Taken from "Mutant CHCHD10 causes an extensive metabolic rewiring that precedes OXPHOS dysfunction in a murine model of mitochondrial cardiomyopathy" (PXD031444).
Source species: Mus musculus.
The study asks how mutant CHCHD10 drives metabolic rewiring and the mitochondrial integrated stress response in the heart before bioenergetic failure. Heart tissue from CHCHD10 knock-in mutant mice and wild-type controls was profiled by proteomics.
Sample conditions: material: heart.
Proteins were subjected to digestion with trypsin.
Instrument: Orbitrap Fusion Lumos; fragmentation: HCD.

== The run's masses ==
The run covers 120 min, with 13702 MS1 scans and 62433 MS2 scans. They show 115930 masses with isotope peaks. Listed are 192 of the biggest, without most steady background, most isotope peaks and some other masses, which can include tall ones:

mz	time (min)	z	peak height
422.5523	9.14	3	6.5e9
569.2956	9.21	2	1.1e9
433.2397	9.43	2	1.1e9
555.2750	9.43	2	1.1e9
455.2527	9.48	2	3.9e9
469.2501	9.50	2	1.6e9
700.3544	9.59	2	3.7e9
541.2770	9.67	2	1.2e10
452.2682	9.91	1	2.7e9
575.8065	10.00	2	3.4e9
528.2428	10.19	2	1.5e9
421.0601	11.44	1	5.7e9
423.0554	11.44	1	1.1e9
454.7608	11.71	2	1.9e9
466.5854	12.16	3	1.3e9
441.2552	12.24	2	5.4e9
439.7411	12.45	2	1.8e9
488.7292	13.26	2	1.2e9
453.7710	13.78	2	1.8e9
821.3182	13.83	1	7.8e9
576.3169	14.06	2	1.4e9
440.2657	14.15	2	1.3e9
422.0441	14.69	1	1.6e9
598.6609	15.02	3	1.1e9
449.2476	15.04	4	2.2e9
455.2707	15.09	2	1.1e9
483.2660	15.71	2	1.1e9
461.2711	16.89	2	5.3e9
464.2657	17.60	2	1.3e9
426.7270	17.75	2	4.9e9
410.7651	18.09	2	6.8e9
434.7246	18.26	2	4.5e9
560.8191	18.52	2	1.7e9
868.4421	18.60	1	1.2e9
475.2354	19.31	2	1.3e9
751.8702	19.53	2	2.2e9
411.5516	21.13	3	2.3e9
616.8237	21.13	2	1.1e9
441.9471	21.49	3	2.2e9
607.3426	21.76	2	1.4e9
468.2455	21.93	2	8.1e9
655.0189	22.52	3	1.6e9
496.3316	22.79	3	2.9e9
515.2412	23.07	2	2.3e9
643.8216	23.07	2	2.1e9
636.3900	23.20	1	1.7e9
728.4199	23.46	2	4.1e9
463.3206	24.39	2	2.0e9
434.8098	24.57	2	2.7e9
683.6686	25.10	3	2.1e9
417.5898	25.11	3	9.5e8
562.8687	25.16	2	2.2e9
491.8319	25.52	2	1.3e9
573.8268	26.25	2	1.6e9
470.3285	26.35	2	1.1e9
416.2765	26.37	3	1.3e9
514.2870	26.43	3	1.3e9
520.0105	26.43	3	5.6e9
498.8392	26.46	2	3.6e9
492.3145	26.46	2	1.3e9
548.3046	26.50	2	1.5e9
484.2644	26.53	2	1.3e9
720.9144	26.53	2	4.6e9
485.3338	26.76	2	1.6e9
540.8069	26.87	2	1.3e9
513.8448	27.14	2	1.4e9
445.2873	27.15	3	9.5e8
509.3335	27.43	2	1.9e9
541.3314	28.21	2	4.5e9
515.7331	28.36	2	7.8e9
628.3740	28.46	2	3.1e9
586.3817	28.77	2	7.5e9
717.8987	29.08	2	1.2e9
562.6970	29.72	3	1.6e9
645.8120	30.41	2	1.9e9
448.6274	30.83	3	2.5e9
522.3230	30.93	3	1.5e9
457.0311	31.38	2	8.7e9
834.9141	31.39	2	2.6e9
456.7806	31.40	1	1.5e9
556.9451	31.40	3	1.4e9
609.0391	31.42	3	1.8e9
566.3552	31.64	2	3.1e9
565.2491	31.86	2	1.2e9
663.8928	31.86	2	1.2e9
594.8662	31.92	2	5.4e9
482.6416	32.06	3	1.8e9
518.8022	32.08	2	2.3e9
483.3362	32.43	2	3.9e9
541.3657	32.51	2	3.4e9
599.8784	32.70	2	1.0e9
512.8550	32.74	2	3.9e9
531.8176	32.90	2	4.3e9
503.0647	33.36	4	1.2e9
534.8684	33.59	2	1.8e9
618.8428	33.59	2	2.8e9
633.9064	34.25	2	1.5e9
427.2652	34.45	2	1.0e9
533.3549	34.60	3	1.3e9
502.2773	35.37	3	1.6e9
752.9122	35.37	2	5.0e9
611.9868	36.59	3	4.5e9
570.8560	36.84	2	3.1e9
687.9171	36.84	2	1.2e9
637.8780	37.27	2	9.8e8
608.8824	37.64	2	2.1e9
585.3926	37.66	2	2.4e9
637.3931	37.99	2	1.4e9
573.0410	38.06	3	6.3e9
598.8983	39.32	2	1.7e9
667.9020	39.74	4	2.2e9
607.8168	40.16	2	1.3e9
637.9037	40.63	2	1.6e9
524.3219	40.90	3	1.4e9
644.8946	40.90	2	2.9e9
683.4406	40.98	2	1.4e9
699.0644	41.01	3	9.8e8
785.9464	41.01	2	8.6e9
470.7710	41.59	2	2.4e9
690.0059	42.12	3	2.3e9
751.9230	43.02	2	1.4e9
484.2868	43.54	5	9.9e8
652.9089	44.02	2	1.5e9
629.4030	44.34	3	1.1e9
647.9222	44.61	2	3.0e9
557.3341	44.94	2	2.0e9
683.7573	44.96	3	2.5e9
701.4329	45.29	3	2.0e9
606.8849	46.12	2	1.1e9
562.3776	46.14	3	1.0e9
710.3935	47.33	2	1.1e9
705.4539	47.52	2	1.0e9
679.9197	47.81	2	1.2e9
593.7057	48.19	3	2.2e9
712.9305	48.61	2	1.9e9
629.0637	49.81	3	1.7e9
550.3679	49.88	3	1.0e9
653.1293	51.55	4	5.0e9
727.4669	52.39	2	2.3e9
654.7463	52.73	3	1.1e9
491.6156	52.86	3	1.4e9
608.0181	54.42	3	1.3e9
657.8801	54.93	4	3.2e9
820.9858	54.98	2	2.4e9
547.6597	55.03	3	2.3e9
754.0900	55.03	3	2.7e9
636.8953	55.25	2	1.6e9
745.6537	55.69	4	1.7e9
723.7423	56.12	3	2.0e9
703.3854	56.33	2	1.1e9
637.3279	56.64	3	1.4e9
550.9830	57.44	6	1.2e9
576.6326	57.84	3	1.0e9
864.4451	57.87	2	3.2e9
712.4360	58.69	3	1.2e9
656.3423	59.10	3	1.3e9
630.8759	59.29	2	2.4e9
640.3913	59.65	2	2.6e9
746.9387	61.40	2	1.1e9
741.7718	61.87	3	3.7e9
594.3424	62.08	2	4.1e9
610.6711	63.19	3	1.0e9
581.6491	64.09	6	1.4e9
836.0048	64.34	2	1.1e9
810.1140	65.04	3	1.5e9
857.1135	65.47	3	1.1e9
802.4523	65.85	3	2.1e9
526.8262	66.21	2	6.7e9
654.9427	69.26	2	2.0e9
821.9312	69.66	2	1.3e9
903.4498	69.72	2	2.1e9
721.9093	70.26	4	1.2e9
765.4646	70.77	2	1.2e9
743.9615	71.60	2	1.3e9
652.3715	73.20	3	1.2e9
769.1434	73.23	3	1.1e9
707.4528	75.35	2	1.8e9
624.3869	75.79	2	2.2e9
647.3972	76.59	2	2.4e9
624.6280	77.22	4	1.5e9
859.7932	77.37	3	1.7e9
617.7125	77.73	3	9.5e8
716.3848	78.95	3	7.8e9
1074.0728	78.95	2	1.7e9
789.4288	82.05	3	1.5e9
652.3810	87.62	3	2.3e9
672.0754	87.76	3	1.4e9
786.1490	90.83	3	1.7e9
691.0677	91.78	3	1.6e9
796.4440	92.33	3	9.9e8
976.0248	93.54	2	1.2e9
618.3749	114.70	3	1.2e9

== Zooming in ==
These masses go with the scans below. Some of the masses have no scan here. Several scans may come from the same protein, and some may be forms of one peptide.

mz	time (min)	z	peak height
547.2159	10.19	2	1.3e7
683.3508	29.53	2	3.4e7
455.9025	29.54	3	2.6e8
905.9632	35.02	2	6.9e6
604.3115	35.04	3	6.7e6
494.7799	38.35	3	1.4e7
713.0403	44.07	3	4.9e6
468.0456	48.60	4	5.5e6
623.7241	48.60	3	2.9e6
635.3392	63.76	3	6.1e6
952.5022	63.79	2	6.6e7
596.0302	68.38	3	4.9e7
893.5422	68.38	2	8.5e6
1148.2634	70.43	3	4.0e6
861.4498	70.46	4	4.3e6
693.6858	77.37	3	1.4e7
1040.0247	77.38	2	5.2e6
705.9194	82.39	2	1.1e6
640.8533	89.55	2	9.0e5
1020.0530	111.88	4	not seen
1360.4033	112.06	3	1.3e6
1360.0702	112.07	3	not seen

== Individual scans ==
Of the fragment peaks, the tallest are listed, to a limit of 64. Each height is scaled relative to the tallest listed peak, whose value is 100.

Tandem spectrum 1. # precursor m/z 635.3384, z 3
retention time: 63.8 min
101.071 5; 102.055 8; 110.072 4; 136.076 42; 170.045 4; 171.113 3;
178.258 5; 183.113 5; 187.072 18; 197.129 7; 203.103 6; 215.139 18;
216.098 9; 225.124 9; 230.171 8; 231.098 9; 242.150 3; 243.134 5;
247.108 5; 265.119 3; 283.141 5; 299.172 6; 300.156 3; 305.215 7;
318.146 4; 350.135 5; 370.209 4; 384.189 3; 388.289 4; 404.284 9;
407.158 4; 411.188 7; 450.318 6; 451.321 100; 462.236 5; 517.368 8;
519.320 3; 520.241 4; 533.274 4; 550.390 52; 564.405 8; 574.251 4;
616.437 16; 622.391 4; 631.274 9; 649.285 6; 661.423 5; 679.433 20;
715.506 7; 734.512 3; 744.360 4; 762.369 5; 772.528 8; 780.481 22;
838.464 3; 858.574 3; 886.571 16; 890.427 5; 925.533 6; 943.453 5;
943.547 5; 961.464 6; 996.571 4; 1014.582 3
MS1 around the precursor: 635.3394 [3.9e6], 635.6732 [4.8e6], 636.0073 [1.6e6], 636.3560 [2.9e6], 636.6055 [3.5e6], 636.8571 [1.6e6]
Interpretation: ELGEYGLQAYTEVK(tmtpro)
Confidence in the match: 0.99
Protein: Aldehyde dehydrogenase, mitochondrial (Aldh2, P47738)
Labelled peaks: 101.071 -> immonium Q; 102.055 -> a1; 136.076 -> immonium Y; 171.113 -> internal LG; 187.072 -> internal GE; 203.103 -> internal TE-CO; 215.139 -> a2; 225.124 -> b2-H2O; 231.098 -> internal TE; 242.150 -> internal LQ; 243.134 -> b2; 247.108 -> internal YT-H2O; 265.119 -> internal YT; 299.172 -> internal GLQ; 300.156 -> b3; 305.215 -> whole tag; 350.135 -> internal GEY; 370.209 -> internal GLQA; 407.158 -> internal GEYG; 411.188 -> b4-H2O; 451.321 -> y1; 462.236 -> internal YGLQ; 550.390 -> y2; 574.251 -> b5-H2O; 631.274 -> b6-H2O; 649.285 -> b6; 661.423 -> y3-H2O; 679.433 -> y3; 744.360 -> b7-H2O; 762.369 -> b7; 780.481 -> y4; 890.427 -> b8; 925.533 -> y5-H2O; 943.453 -> b9-H2O; 943.547 -> y5; 961.464 -> b9; 996.571 -> y6-H2O; 1014.582 -> y6

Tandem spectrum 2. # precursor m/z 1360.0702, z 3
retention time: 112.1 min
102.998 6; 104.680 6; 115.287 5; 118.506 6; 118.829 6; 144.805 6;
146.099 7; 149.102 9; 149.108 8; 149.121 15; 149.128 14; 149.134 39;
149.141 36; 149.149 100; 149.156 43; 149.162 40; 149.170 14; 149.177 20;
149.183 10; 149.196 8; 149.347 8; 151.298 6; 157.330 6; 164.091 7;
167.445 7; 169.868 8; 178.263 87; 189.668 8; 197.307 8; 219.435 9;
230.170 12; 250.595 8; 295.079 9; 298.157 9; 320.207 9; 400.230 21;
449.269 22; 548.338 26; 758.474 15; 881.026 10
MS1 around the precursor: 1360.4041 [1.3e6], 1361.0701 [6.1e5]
Interpretation: (tmtpro)-GSVPIVNLK(tmtpro)DEVLSPSWDSLFSGSQGQLQPGAR via the M+1 peak
Confidence in the match: 0.50
Protein: Collagen alpha-1(XVIII) chain (Col18a1, P39061), if the peptide is right
Labelled peaks: 400.230 -> y4; 449.269 -> b2; 548.338 -> b3; 758.474 -> b5; 881.026 -> b11²⁺

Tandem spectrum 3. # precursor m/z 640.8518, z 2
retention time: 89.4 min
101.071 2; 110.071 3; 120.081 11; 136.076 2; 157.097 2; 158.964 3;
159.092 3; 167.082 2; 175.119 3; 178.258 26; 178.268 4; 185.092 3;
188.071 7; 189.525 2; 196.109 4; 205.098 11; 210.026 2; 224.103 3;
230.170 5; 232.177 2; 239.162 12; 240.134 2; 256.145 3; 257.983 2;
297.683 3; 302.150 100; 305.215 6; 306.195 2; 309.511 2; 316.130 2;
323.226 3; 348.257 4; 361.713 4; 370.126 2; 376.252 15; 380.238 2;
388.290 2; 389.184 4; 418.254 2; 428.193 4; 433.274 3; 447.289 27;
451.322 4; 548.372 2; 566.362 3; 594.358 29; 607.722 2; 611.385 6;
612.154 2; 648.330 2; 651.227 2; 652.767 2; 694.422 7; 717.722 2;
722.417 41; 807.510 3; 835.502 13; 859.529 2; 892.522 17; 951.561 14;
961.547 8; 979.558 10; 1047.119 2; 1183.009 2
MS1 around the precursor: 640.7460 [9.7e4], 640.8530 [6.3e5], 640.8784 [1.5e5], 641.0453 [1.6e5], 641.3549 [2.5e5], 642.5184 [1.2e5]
Interpretation: (tmtpro)-AAFQLGSPW
Confidence in the match: 0.99
Protein: Aldehyde dehydrogenase, mitochondrial (Aldh2, P47738)
Labelled peaks: 101.071 -> immonium Q; 120.081 -> immonium F; 157.097 -> internal SP-CO; 159.092 -> immonium W; 167.082 -> internal SP-H2O; 185.092 -> internal SP; 205.098 -> y1; 302.150 -> y2; 305.215 -> whole tag; 348.257 -> a1; 376.252 -> b1; 389.184 -> y3; 428.193 -> y4-H2O; 447.289 -> b2; 566.362 -> a3; 594.358 -> b3; 694.422 -> a4; 722.417 -> b4; 807.510 -> a5; 835.502 -> b5; 892.522 -> b6; 951.561 -> a7; 961.547 -> b7-H2O; 979.558 -> b7

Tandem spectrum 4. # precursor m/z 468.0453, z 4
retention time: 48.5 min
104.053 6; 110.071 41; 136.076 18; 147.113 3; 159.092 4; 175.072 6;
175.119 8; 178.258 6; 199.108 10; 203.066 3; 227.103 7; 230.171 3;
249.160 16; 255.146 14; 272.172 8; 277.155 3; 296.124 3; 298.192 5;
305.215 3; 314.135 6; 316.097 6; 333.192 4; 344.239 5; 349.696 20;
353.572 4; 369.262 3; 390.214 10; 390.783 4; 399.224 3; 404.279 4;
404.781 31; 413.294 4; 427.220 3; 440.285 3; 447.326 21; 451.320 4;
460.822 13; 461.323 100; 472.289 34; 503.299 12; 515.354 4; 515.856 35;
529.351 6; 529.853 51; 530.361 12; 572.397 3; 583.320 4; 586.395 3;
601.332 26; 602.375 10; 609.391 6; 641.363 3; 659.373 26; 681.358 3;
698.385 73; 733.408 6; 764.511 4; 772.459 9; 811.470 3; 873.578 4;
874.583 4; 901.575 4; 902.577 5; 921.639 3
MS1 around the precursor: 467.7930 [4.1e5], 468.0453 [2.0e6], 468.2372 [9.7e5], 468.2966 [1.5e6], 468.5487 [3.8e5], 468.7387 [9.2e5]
Interpretation: (tmtpro)-K(tmtpro)ALHIPESLPR
Confidence in the match: 0.99
Protein: Lysosomal protective protein (Ctsa, P16675)
Labelled peaks: 110.071 -> immonium H; 175.119 -> y1; 199.108 -> internal PE-CO; 227.103 -> internal PE; 255.146 -> y2-NH3; 272.172 -> y2; 296.124 -> internal PES-H2O; 305.215 -> whole tag; 314.135 -> internal PES; 349.696 -> y6²⁺; 353.572 -> b4³⁺; 369.262 -> b1²⁺; 404.781 -> b2²⁺; 427.220 -> internal IPES; 461.323 -> b3²⁺; 472.289 -> y4; 529.853 -> b4²⁺; 583.320 -> y5-H2O; 586.395 -> b5²⁺; 601.332 -> y5; 681.358 -> y6-NH3; 698.385 -> y6; 811.470 -> y7; 921.639 -> b3

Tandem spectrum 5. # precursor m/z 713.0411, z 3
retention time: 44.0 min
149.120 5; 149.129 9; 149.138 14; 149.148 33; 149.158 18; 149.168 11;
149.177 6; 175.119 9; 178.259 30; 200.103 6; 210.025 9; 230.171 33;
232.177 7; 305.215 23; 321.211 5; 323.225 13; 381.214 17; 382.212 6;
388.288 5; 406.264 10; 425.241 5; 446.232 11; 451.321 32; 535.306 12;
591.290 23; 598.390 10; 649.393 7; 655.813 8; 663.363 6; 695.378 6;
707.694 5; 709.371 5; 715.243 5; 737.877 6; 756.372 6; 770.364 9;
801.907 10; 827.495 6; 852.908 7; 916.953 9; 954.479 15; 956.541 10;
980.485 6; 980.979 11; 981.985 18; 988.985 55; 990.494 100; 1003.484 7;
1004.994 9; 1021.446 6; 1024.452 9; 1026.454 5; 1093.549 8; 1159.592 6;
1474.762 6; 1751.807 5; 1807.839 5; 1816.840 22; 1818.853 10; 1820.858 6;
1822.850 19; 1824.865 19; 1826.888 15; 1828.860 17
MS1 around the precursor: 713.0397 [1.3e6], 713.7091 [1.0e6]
Interpretation: (tmtpro)-TEQGPQVDETQFK(tmtpro) with a sodium ion in place of a proton (+21.982 Da); the site is not settled
Confidence in the match: 0.40
Protein: Aldehyde dehydrogenase, mitochondrial (Aldh2, P47738), if the peptide is right
Labelled peaks: 305.215 -> whole tag; 406.264 -> b1; 451.321 -> y1; 535.306 -> b2; 598.390 -> y2; 663.363 -> b3; 709.371 -> y9²⁺; 737.877 -> y10²⁺; 801.907 -> y11²⁺; 827.495 -> y4; 956.541 -> y5; 1093.549 -> y6; 1474.762 -> y10

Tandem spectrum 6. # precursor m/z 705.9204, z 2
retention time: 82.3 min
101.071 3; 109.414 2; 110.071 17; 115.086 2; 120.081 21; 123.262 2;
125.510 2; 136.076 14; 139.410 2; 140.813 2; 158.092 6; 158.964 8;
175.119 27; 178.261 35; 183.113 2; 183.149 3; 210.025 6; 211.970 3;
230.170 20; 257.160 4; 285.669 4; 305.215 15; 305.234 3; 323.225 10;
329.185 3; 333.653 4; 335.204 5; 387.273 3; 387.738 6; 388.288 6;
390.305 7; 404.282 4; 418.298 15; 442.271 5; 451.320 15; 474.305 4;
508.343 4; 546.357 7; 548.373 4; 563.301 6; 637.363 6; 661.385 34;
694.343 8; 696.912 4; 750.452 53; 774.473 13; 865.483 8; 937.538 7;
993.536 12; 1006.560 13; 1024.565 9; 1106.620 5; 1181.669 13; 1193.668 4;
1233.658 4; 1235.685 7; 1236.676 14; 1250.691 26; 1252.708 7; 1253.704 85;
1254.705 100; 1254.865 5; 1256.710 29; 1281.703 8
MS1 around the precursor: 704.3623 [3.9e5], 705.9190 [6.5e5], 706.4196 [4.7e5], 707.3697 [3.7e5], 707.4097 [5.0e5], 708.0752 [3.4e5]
Interpretation: (tmtpro)-LQDLYSIVR
Confidence in the match: 0.99
Protein: Collagen alpha-1(XVIII) chain (Col18a1, P39061)
Labelled peaks: 101.071 -> immonium Q; 136.076 -> immonium Y; 158.092 -> y1-NH3; 175.119 -> y1; 257.160 -> y2-NH3; 305.215 -> whole tag; 387.273 -> y3; 390.305 -> a1; 418.298 -> b1; 474.305 -> y4; 546.357 -> b2; 637.363 -> y5; 661.385 -> b3; 696.912 -> p-H2O²⁺; 750.452 -> y6; 774.473 -> b4; 865.483 -> y7; 937.538 -> b5; 993.536 -> y8; 1006.560 -> b6-H2O; 1024.565 -> b6

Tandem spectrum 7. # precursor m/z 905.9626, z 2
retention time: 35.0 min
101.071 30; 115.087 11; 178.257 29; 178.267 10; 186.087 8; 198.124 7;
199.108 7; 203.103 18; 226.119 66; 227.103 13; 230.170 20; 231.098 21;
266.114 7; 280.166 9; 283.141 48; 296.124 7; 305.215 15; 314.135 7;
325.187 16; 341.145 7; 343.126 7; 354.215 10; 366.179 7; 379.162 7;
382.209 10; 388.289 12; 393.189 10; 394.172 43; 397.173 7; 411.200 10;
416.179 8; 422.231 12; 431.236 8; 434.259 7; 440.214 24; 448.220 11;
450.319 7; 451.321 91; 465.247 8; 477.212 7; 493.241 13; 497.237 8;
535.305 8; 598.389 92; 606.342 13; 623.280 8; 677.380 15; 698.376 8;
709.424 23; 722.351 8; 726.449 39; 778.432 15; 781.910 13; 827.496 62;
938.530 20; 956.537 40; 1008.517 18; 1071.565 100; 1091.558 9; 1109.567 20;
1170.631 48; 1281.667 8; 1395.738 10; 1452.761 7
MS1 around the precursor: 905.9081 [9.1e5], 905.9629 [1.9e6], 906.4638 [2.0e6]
Interpretation: TEQGPQVDETQFK(tmtpro)
Confidence in the match: 0.99
Protein: Aldehyde dehydrogenase, mitochondrial (Aldh2, P47738)
Labelled peaks: 101.071 -> immonium Q; 186.087 -> internal QG; 198.124 -> internal PQ-CO; 203.103 -> a2; 226.119 -> internal PQ; 231.098 -> b2; 283.141 -> internal QGP; 305.215 -> whole tag; 325.187 -> internal PQV; 341.145 -> b3-H2O; 382.209 -> internal GPQV; 411.200 -> internal QGPQ; 416.179 -> b4; 440.214 -> internal PQVD; 451.321 -> y1; 598.389 -> y2; 623.280 -> b6-H2O; 698.376 -> y9²⁺; 709.424 -> y3-NH3; 722.351 -> b7-H2O; 726.449 -> y3; 781.910 -> y11-H2O²⁺; 827.496 -> y4; 938.530 -> y5-H2O; 956.537 -> y5; 1071.565 -> y6; 1170.631 -> y7; 1281.667 -> y8-NH3; 1395.738 -> y9; 1452.761 -> y10

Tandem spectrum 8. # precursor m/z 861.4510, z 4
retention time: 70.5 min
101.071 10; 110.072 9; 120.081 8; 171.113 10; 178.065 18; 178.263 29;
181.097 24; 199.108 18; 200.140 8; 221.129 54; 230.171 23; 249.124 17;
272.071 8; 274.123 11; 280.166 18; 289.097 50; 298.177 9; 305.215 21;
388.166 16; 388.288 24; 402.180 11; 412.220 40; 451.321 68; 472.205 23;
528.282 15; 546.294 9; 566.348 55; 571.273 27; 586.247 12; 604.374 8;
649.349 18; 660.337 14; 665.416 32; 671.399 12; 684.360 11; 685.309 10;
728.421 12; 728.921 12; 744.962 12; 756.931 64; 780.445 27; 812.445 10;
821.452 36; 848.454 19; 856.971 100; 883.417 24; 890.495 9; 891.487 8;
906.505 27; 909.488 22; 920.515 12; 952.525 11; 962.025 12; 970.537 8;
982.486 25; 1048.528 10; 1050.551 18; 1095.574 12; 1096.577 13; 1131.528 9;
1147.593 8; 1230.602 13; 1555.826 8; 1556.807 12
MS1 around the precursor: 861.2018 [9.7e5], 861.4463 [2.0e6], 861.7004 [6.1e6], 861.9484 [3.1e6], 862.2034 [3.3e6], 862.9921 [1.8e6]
Interpretation: TFPTVNPSTGEVIC(cam)QVAEGNK(tmtpro)EDVDK(tmtpro)
Confidence in the match: 0.99
Protein: Aldehyde dehydrogenase, mitochondrial (Aldh2, P47738)
Labelled peaks: 101.071 -> immonium Q; 120.081 -> immonium F; 171.113 -> internal VA; 181.097 -> internal PT-H2O; 199.108 -> internal PT; 221.129 -> a2; 249.124 -> b2; 274.123 -> internal IC(cam); 280.166 -> internal PTV-H2O; 289.097 -> internal C(cam)Q; 298.177 -> internal PTV; 305.215 -> whole tag; 388.166 -> internal C(cam)QV; 402.180 -> internal IC(cam)Q; 412.220 -> internal PTVN; 451.321 -> y1; 472.205 -> internal PSTGE; 528.282 -> b5-H2O; 546.294 -> b5; 566.348 -> y2; 571.273 -> internal PSTGEV; 604.374 -> internal GNK(tmtpro); 660.337 -> b6; 665.416 -> y3; 671.399 -> y6²⁺; 728.421 -> y7²⁺; 728.921 -> y7²⁺+i; 756.931 -> y8²⁺; 780.445 -> y4; 812.445 -> y9-H2O²⁺; 821.452 -> y9²⁺; 848.454 -> y10-NH3²⁺; 856.971 -> y10²⁺; 906.505 -> y11²⁺; 909.488 -> y5; 962.025 -> y12-NH3²⁺; 970.537 -> y12²⁺; 1050.551 -> y13²⁺; 1131.528 -> b11; 1230.602 -> b12

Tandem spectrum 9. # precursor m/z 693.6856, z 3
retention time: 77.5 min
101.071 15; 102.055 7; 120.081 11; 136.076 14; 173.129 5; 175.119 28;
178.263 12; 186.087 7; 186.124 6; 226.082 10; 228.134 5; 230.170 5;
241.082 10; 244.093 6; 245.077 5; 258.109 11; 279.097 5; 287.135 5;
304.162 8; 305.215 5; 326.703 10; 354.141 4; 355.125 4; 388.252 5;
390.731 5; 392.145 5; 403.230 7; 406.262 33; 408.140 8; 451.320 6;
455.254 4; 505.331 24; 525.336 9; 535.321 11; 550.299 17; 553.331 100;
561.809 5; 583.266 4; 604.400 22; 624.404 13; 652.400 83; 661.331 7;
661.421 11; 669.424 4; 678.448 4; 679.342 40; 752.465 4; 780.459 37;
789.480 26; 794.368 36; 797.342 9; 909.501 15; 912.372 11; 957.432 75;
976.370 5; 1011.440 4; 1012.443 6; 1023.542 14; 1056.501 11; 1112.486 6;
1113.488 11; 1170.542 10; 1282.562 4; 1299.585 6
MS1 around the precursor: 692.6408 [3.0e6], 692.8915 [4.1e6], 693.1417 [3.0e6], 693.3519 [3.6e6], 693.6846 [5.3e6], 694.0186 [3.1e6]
Interpretation: (tmtpro)-TFVQENVYDEFVER
Confidence in the match: 0.99
Protein: Aldehyde dehydrogenase, mitochondrial (Aldh2, P47738)
Labelled peaks: 101.071 -> immonium Q; 102.055 -> immonium E; 120.081 -> immonium F; 136.076 -> immonium Y; 175.119 -> y1; 226.082 -> internal EN-H2O; 228.134 -> internal VQ; 244.093 -> internal EN; 245.077 -> internal DE; 258.109 -> internal QE; 279.097 -> internal YD; 287.135 -> y2-NH3; 304.162 -> y2; 305.215 -> whole tag; 392.145 -> internal DEF; 403.230 -> y3; 406.262 -> b1; 408.140 -> internal YDE; 525.336 -> a2; 535.321 -> b2-H2O; 550.299 -> y4; 553.331 -> b2; 624.404 -> a3; 652.400 -> b3; 661.331 -> y5-H2O; 679.342 -> y5; 752.465 -> a4; 780.459 -> b4; 794.368 -> y6; 909.501 -> b5; 957.432 -> y7; 1023.542 -> b6; 1056.501 -> y8; 1170.542 -> y9; 1282.562 -> y10-NH3; 1299.585 -> y10
Probable second peptide in the scan: (tmtpro)-TVVGQITVDMM(ox)YGGMR (3+, m/z 693.35): 505.331 -> b2; 583.266 -> y5; 604.400 -> b3; 661.421 -> b4; 789.480 -> b5; 976.370 -> y8

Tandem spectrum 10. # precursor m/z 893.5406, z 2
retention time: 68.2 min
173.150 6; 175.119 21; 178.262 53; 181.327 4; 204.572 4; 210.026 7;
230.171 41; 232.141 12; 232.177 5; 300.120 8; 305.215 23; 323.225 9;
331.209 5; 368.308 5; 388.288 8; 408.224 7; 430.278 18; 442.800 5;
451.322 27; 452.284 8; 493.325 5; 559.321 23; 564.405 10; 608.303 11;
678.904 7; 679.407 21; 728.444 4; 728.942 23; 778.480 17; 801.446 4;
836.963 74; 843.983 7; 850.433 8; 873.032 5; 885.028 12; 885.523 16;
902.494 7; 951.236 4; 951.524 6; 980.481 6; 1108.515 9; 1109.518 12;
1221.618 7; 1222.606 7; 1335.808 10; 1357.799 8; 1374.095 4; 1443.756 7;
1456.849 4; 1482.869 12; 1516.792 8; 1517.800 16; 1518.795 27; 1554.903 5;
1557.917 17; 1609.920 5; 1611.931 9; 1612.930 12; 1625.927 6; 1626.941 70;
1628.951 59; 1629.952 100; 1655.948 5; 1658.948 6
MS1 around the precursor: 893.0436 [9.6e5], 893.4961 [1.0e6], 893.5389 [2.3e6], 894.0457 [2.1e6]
Interpretation: (tmtpro)-FK(tmtpro)TIEEVVGR
Confidence in the match: 0.90
Protein: Aldehyde dehydrogenase, mitochondrial (Aldh2, P47738)
Labelled peaks: 175.119 -> y1; 232.141 -> y2; 305.215 -> whole tag; 331.209 -> y3; 430.278 -> y4; 452.284 -> b1; 559.321 -> y5; 678.904 -> b6²⁺; 728.444 -> b7²⁺; 801.446 -> y7; 885.028 -> p-NH3²⁺; 885.523 -> p-NH3²⁺+i; 902.494 -> y8

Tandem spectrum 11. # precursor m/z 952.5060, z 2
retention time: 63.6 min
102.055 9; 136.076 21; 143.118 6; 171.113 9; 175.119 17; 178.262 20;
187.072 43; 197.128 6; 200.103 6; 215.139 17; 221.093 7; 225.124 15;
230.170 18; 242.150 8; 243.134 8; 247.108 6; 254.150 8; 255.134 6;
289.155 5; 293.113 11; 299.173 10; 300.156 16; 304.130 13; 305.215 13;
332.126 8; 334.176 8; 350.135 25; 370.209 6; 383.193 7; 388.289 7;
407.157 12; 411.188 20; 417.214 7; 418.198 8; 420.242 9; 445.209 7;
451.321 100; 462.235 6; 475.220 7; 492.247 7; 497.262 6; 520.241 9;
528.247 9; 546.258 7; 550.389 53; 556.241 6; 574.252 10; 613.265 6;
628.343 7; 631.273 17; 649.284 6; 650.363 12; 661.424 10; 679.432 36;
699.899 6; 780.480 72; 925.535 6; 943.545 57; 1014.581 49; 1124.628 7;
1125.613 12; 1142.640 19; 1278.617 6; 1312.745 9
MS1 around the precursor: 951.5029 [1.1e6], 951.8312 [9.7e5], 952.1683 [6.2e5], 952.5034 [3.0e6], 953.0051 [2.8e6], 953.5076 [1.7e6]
Same neutral mass as scan 1, in a different charge state and at about the same time. The peaks in common include scan 1's b3, b6, y1, y2, y3, y4, y5 and y6.
Interpretation: ELGEYGLQAYTEVK(tmtpro)
Confidence in the match: 0.99
Protein: Aldehyde dehydrogenase, mitochondrial (Aldh2, P47738)
Labelled peaks: 102.055 -> a1; 136.076 -> immonium Y; 143.118 -> internal LG-CO; 171.113 -> internal LG; 187.072 -> internal GE; 200.103 -> internal QA; 215.139 -> a2; 221.093 -> internal YG; 225.124 -> b2-H2O; 242.150 -> internal LQ; 243.134 -> b2; 293.113 -> internal EY; 299.173 -> internal GLQ; 300.156 -> b3; 305.215 -> whole tag; 332.126 -> internal GEY-H2O; 334.176 -> internal YGL; 350.135 -> internal GEY; 370.209 -> internal GLQA; 407.157 -> internal GEYG; 411.188 -> b4-H2O; 451.321 -> y1; 462.235 -> internal YGLQ; 550.389 -> y2; 574.252 -> b5-H2O; 631.273 -> b6-H2O; 649.284 -> b6; 661.424 -> y3-H2O; 679.432 -> y3; 780.480 -> y4; 925.535 -> y5-H2O; 943.545 -> y5; 1014.581 -> y6; 1124.628 -> y7-H2O; 1125.613 -> y7-NH3; 1142.640 -> y7; 1312.745 -> y9

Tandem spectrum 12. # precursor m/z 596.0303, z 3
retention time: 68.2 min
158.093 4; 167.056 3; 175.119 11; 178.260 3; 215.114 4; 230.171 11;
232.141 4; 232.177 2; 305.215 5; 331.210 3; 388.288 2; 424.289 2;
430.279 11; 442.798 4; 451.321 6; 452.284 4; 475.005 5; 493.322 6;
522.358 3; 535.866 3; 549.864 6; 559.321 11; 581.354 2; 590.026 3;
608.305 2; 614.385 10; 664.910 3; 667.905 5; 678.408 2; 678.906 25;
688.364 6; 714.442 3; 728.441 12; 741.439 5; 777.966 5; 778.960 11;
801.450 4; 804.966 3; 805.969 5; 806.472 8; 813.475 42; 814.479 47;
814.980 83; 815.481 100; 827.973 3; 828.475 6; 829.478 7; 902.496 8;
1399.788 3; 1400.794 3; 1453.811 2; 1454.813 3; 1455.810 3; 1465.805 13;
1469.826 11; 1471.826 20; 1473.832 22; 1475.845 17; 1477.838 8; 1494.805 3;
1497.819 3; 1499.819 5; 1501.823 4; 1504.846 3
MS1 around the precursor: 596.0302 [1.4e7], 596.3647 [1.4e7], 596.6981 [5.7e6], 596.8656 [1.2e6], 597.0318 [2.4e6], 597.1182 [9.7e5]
Same neutral mass as scan 10, in a different charge state and at about the same time. Shared peaks include scan 10's b7²⁺, y1, y2, y3, y4, y5, y7 and y8.
Interpretation: (tmtpro)-FK(tmtpro)TIEEVVGR
Confidence in the match: 0.99
Protein: Aldehyde dehydrogenase, mitochondrial (Aldh2, P47738)
Labelled peaks: 158.093 -> y1-NH3; 175.119 -> y1; 215.114 -> y2-NH3; 232.141 -> y2; 305.215 -> whole tag; 331.210 -> y3; 424.289 -> a1; 430.279 -> y4; 442.798 -> b2²⁺; 452.284 -> b1; 493.322 -> b3²⁺; 549.864 -> b4²⁺; 559.321 -> y5; 590.026 -> p-H2O³⁺; 614.385 -> b5²⁺; 667.905 -> y9²⁺; 678.906 -> b6²⁺; 688.364 -> y6; 728.441 -> b7²⁺; 801.450 -> y7; 902.496 -> y8

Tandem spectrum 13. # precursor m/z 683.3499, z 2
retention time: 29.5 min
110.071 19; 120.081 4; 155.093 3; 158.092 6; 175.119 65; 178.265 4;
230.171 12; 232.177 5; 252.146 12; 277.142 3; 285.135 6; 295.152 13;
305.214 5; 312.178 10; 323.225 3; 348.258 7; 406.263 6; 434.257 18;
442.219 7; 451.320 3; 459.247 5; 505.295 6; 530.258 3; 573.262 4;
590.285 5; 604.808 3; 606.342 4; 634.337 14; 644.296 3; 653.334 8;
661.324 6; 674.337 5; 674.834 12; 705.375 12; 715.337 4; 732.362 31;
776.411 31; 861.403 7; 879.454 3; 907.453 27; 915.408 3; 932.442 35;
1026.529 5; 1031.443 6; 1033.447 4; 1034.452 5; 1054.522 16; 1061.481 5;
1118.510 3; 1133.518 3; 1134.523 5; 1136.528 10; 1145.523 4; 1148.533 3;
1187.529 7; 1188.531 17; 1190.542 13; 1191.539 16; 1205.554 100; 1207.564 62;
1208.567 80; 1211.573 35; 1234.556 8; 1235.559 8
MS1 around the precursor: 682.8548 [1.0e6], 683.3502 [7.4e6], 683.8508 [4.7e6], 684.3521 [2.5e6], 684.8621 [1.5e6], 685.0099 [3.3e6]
Interpretation: (tmtpro)-EAEAAMFHR
Confidence in the match: 0.99
Protein: a variant or close relative of Pyruvate kinase PKM (Pkm, P52480)
Labelled peaks: 110.071 -> immonium H; 120.081 -> immonium F; 158.092 -> y1-NH3; 175.119 -> y1; 285.135 -> internal FH; 295.152 -> y2-NH3; 305.214 -> whole tag; 312.178 -> y2; 406.263 -> a1; 434.257 -> b1; 442.219 -> y3-NH3; 459.247 -> y3; 505.295 -> b2; 573.262 -> y4-NH3; 590.285 -> y4; 606.342 -> a3; 634.337 -> b3; 644.296 -> y5-NH3; 661.324 -> y5; 674.834 -> p-NH3²⁺; 705.375 -> b4; 715.337 -> y6-NH3; 732.362 -> y6; 776.411 -> b5; 861.403 -> y7; 879.454 -> a6; 907.453 -> b6; 915.408 -> y8-NH3; 932.442 -> y8; 1026.529 -> a7; 1054.522 -> b7

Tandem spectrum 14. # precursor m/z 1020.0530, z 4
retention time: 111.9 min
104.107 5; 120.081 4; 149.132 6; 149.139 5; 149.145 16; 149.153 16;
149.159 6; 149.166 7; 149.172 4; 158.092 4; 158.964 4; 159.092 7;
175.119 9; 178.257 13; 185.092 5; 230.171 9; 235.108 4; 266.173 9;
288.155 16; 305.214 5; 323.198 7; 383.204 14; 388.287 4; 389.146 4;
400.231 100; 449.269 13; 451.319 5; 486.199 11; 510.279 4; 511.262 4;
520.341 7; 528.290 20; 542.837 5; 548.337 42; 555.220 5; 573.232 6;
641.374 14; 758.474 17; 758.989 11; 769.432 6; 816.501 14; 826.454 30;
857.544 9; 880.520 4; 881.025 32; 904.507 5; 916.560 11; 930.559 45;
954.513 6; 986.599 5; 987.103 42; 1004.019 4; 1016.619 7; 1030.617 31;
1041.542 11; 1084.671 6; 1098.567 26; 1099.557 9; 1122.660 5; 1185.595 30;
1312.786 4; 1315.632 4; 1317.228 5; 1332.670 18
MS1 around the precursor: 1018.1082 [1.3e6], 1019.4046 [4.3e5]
Interpretation: (tmtpro)-GSVPIVNLK(tmtpro)DEVLSPSWDSLFSGSQGQLQPGAR
Confidence in the match: 0.99
Protein: Collagen alpha-1(XVIII) chain (Col18a1, P39061)
Labelled peaks: 120.081 -> immonium F; 158.092 -> y1-NH3; 159.092 -> immonium W; 175.119 -> y1; 185.092 -> internal SP; 235.108 -> internal FS; 305.214 -> whole tag; 383.204 -> y4-NH3; 389.146 -> internal SWD; 400.231 -> y4; 449.269 -> b2; 486.199 -> internal PSWD; 511.262 -> y5-NH3; 520.341 -> a3; 528.290 -> y5; 548.337 -> b3; 573.232 -> internal PSWDS; 641.374 -> y6; 758.474 -> b5; 758.989 -> b9²⁺; 769.432 -> y7; 816.501 -> b10²⁺; 826.454 -> y8; 857.544 -> b6; 881.025 -> b11²⁺; 930.559 -> b12²⁺; 954.513 -> y9; 987.103 -> b13²⁺; 1030.617 -> b14²⁺; 1041.542 -> y10; 1084.671 -> b8; 1098.567 -> y11; 1122.660 -> b16²⁺; 1185.595 -> y12; 1315.632 -> y13-NH3; 1332.670 -> y13

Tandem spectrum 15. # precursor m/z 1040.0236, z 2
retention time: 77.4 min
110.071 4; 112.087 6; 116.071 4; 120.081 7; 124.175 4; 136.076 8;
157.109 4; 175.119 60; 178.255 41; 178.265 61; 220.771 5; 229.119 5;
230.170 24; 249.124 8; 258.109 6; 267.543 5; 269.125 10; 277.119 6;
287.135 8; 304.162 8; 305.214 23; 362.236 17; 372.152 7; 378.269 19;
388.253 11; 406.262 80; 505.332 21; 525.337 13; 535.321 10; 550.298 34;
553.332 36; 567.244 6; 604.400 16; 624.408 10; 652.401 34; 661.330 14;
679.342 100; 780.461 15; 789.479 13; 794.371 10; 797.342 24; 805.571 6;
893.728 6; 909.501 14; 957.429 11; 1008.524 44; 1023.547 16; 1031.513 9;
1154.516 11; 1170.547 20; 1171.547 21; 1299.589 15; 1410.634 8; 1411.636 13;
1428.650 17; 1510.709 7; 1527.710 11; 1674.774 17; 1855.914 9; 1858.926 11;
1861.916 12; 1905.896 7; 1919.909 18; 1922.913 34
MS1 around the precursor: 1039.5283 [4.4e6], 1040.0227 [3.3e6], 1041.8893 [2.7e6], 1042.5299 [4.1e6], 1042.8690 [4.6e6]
Same neutral mass as scan 9, at another charge and at about the same time. Recurring here: that scan's y1, y2, y4, y5, y6, y7, y9 and y10.
Interpretation: (tmtpro)-TFVQENVYDEFVER
Confidence in the match: 0.99
Protein: Aldehyde dehydrogenase, mitochondrial (Aldh2, P47738)
Labelled peaks: 112.087 -> immonium R-NH3; 120.081 -> immonium F; 136.076 -> immonium Y; 157.109 -> y1-H2O; 175.119 -> y1; 229.119 -> internal VE; 249.124 -> internal EF-CO; 258.109 -> internal QE; 277.119 -> internal EF; 287.135 -> y2-NH3; 304.162 -> y2; 305.214 -> whole tag; 372.152 -> internal QEN; 378.269 -> a1; 406.262 -> b1; 525.337 -> a2; 535.321 -> b2-H2O; 550.298 -> y4; 553.332 -> b2; 624.408 -> a3; 652.401 -> b3; 661.330 -> y5-H2O; 679.342 -> y5; 780.461 -> b4; 794.371 -> y6; 909.501 -> b5; 957.429 -> y7; 1023.547 -> b6; 1031.513 -> p-NH3²⁺; 1170.547 -> y9; 1171.547 -> y9+i; 1299.589 -> y10; 1410.634 -> y11-NH3; 1411.636 -> y11-NH3+i

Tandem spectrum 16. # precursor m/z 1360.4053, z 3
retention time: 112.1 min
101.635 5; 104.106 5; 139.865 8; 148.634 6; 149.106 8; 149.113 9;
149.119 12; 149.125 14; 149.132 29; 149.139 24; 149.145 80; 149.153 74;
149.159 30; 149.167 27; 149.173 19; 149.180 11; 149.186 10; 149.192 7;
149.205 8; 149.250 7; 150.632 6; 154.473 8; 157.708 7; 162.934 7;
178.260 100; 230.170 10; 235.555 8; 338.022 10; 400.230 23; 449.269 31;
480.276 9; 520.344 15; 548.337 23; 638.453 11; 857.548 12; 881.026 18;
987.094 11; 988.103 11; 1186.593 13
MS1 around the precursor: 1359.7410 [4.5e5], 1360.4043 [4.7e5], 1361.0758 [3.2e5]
Interpretation: (tmtpro)-GSVPIVNLK(tmtpro)DEVLSPSWDSLFSGSQGQLQPGAR via the M+2 peak
Confidence in the match: 0.35
Also possible: (tmtpro)-GSVPIVNLK(tmtpro)DEVLSPSWDSLFSGSQGQLQ(deam)PGAR via the M+1 peak (prob. 0.10); (tmtpro)-GSVPIVNLK(tmtpro)DEVLSPSWDSLFSGSQGQ(deam)LQPGAR via the M+1 peak (prob. 0.10); (tmtpro)-GSVPIVNLK(tmtpro)DEVLSPSWDSLFSGSQ(deam)GQLQPGAR via the M+1 peak (prob. 0.05)
Protein: Collagen alpha-1(XVIII) chain (Col18a1, P39061), if the peptide is right
Labelled peaks (best match): 400.230 -> y4; 449.269 -> b2; 520.344 -> a3; 548.337 -> b3; 857.548 -> b6; 881.026 -> b11²⁺; 987.094 -> b13²⁺

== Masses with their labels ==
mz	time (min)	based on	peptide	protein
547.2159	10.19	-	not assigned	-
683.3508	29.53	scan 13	(tmtpro)-EAEAAMFHR	a variant or close relative of Pkm
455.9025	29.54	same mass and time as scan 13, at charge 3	(tmtpro)-EAEAAMFHR	a variant or close relative of Pkm
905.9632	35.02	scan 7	TEQGPQVDETQFK(tmtpro)	Aldh2
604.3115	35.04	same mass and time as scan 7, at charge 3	TEQGPQVDETQFK(tmtpro)	Aldh2
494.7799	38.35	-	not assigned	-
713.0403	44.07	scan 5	(tmtpro)-TEQGPQVDETQFK(tmtpro) with a sodium ion in place of a proton (+21.982 Da); the site is not settled (only a guess)	Aldh2, if the peptide is right
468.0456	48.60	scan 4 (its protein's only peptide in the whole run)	(tmtpro)-K(tmtpro)ALHIPESLPR	Ctsa (rests on one peptide)
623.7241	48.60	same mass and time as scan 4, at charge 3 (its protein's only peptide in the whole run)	(tmtpro)-K(tmtpro)ALHIPESLPR	Ctsa (rests on one peptide)
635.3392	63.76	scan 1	ELGEYGLQAYTEVK(tmtpro)	Aldh2
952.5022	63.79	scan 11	ELGEYGLQAYTEVK(tmtpro)	Aldh2
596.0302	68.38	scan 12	(tmtpro)-FK(tmtpro)TIEEVVGR	Aldh2
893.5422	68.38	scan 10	(tmtpro)-FK(tmtpro)TIEEVVGR	Aldh2
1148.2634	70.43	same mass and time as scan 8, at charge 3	TFPTVNPSTGEVIC(cam)QVAEGNK(tmtpro)EDVDK(tmtpro)	Aldh2
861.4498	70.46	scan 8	TFPTVNPSTGEVIC(cam)QVAEGNK(tmtpro)EDVDK(tmtpro)	Aldh2
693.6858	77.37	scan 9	(tmtpro)-TFVQENVYDEFVER	Aldh2
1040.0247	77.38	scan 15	(tmtpro)-TFVQENVYDEFVER	Aldh2
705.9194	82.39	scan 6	(tmtpro)-LQDLYSIVR	Col18a1
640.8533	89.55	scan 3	(tmtpro)-AAFQLGSPW	Aldh2
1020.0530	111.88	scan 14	(tmtpro)-GSVPIVNLK(tmtpro)DEVLSPSWDSLFSGSQGQLQPGAR	Col18a1
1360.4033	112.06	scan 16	(tmtpro)-GSVPIVNLK(tmtpro)DEVLSPSWDSLFSGSQGQLQPGAR via the M+2 peak (only a guess)	Col18a1, if the peptide is right
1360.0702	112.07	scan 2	(tmtpro)-GSVPIVNLK(tmtpro)DEVLSPSWDSLFSGSQGQLQPGAR via the M+1 peak (uncertain)	Col18a1, if the peptide is right

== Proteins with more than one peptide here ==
- Scans 1, 3, 7, 8, 9, 10, 11, 12 and 15: 6 peptides of Aldehyde dehydrogenase, mitochondrial (Aldh2, P47738). These scans cover residues 55-80, 87-95, 327-340, 358-370, 429-438 and 495-508 of its 519 residues. Scan 5 may belong here too.
- Scans 6 and 14: 2 peptides of Collagen alpha-1(XVIII) chain (Col18a1, P39061). These scans cover residues 1644-1652 and 1657-1689 of its 1774 residues. Scans 2 and 16 may belong here too.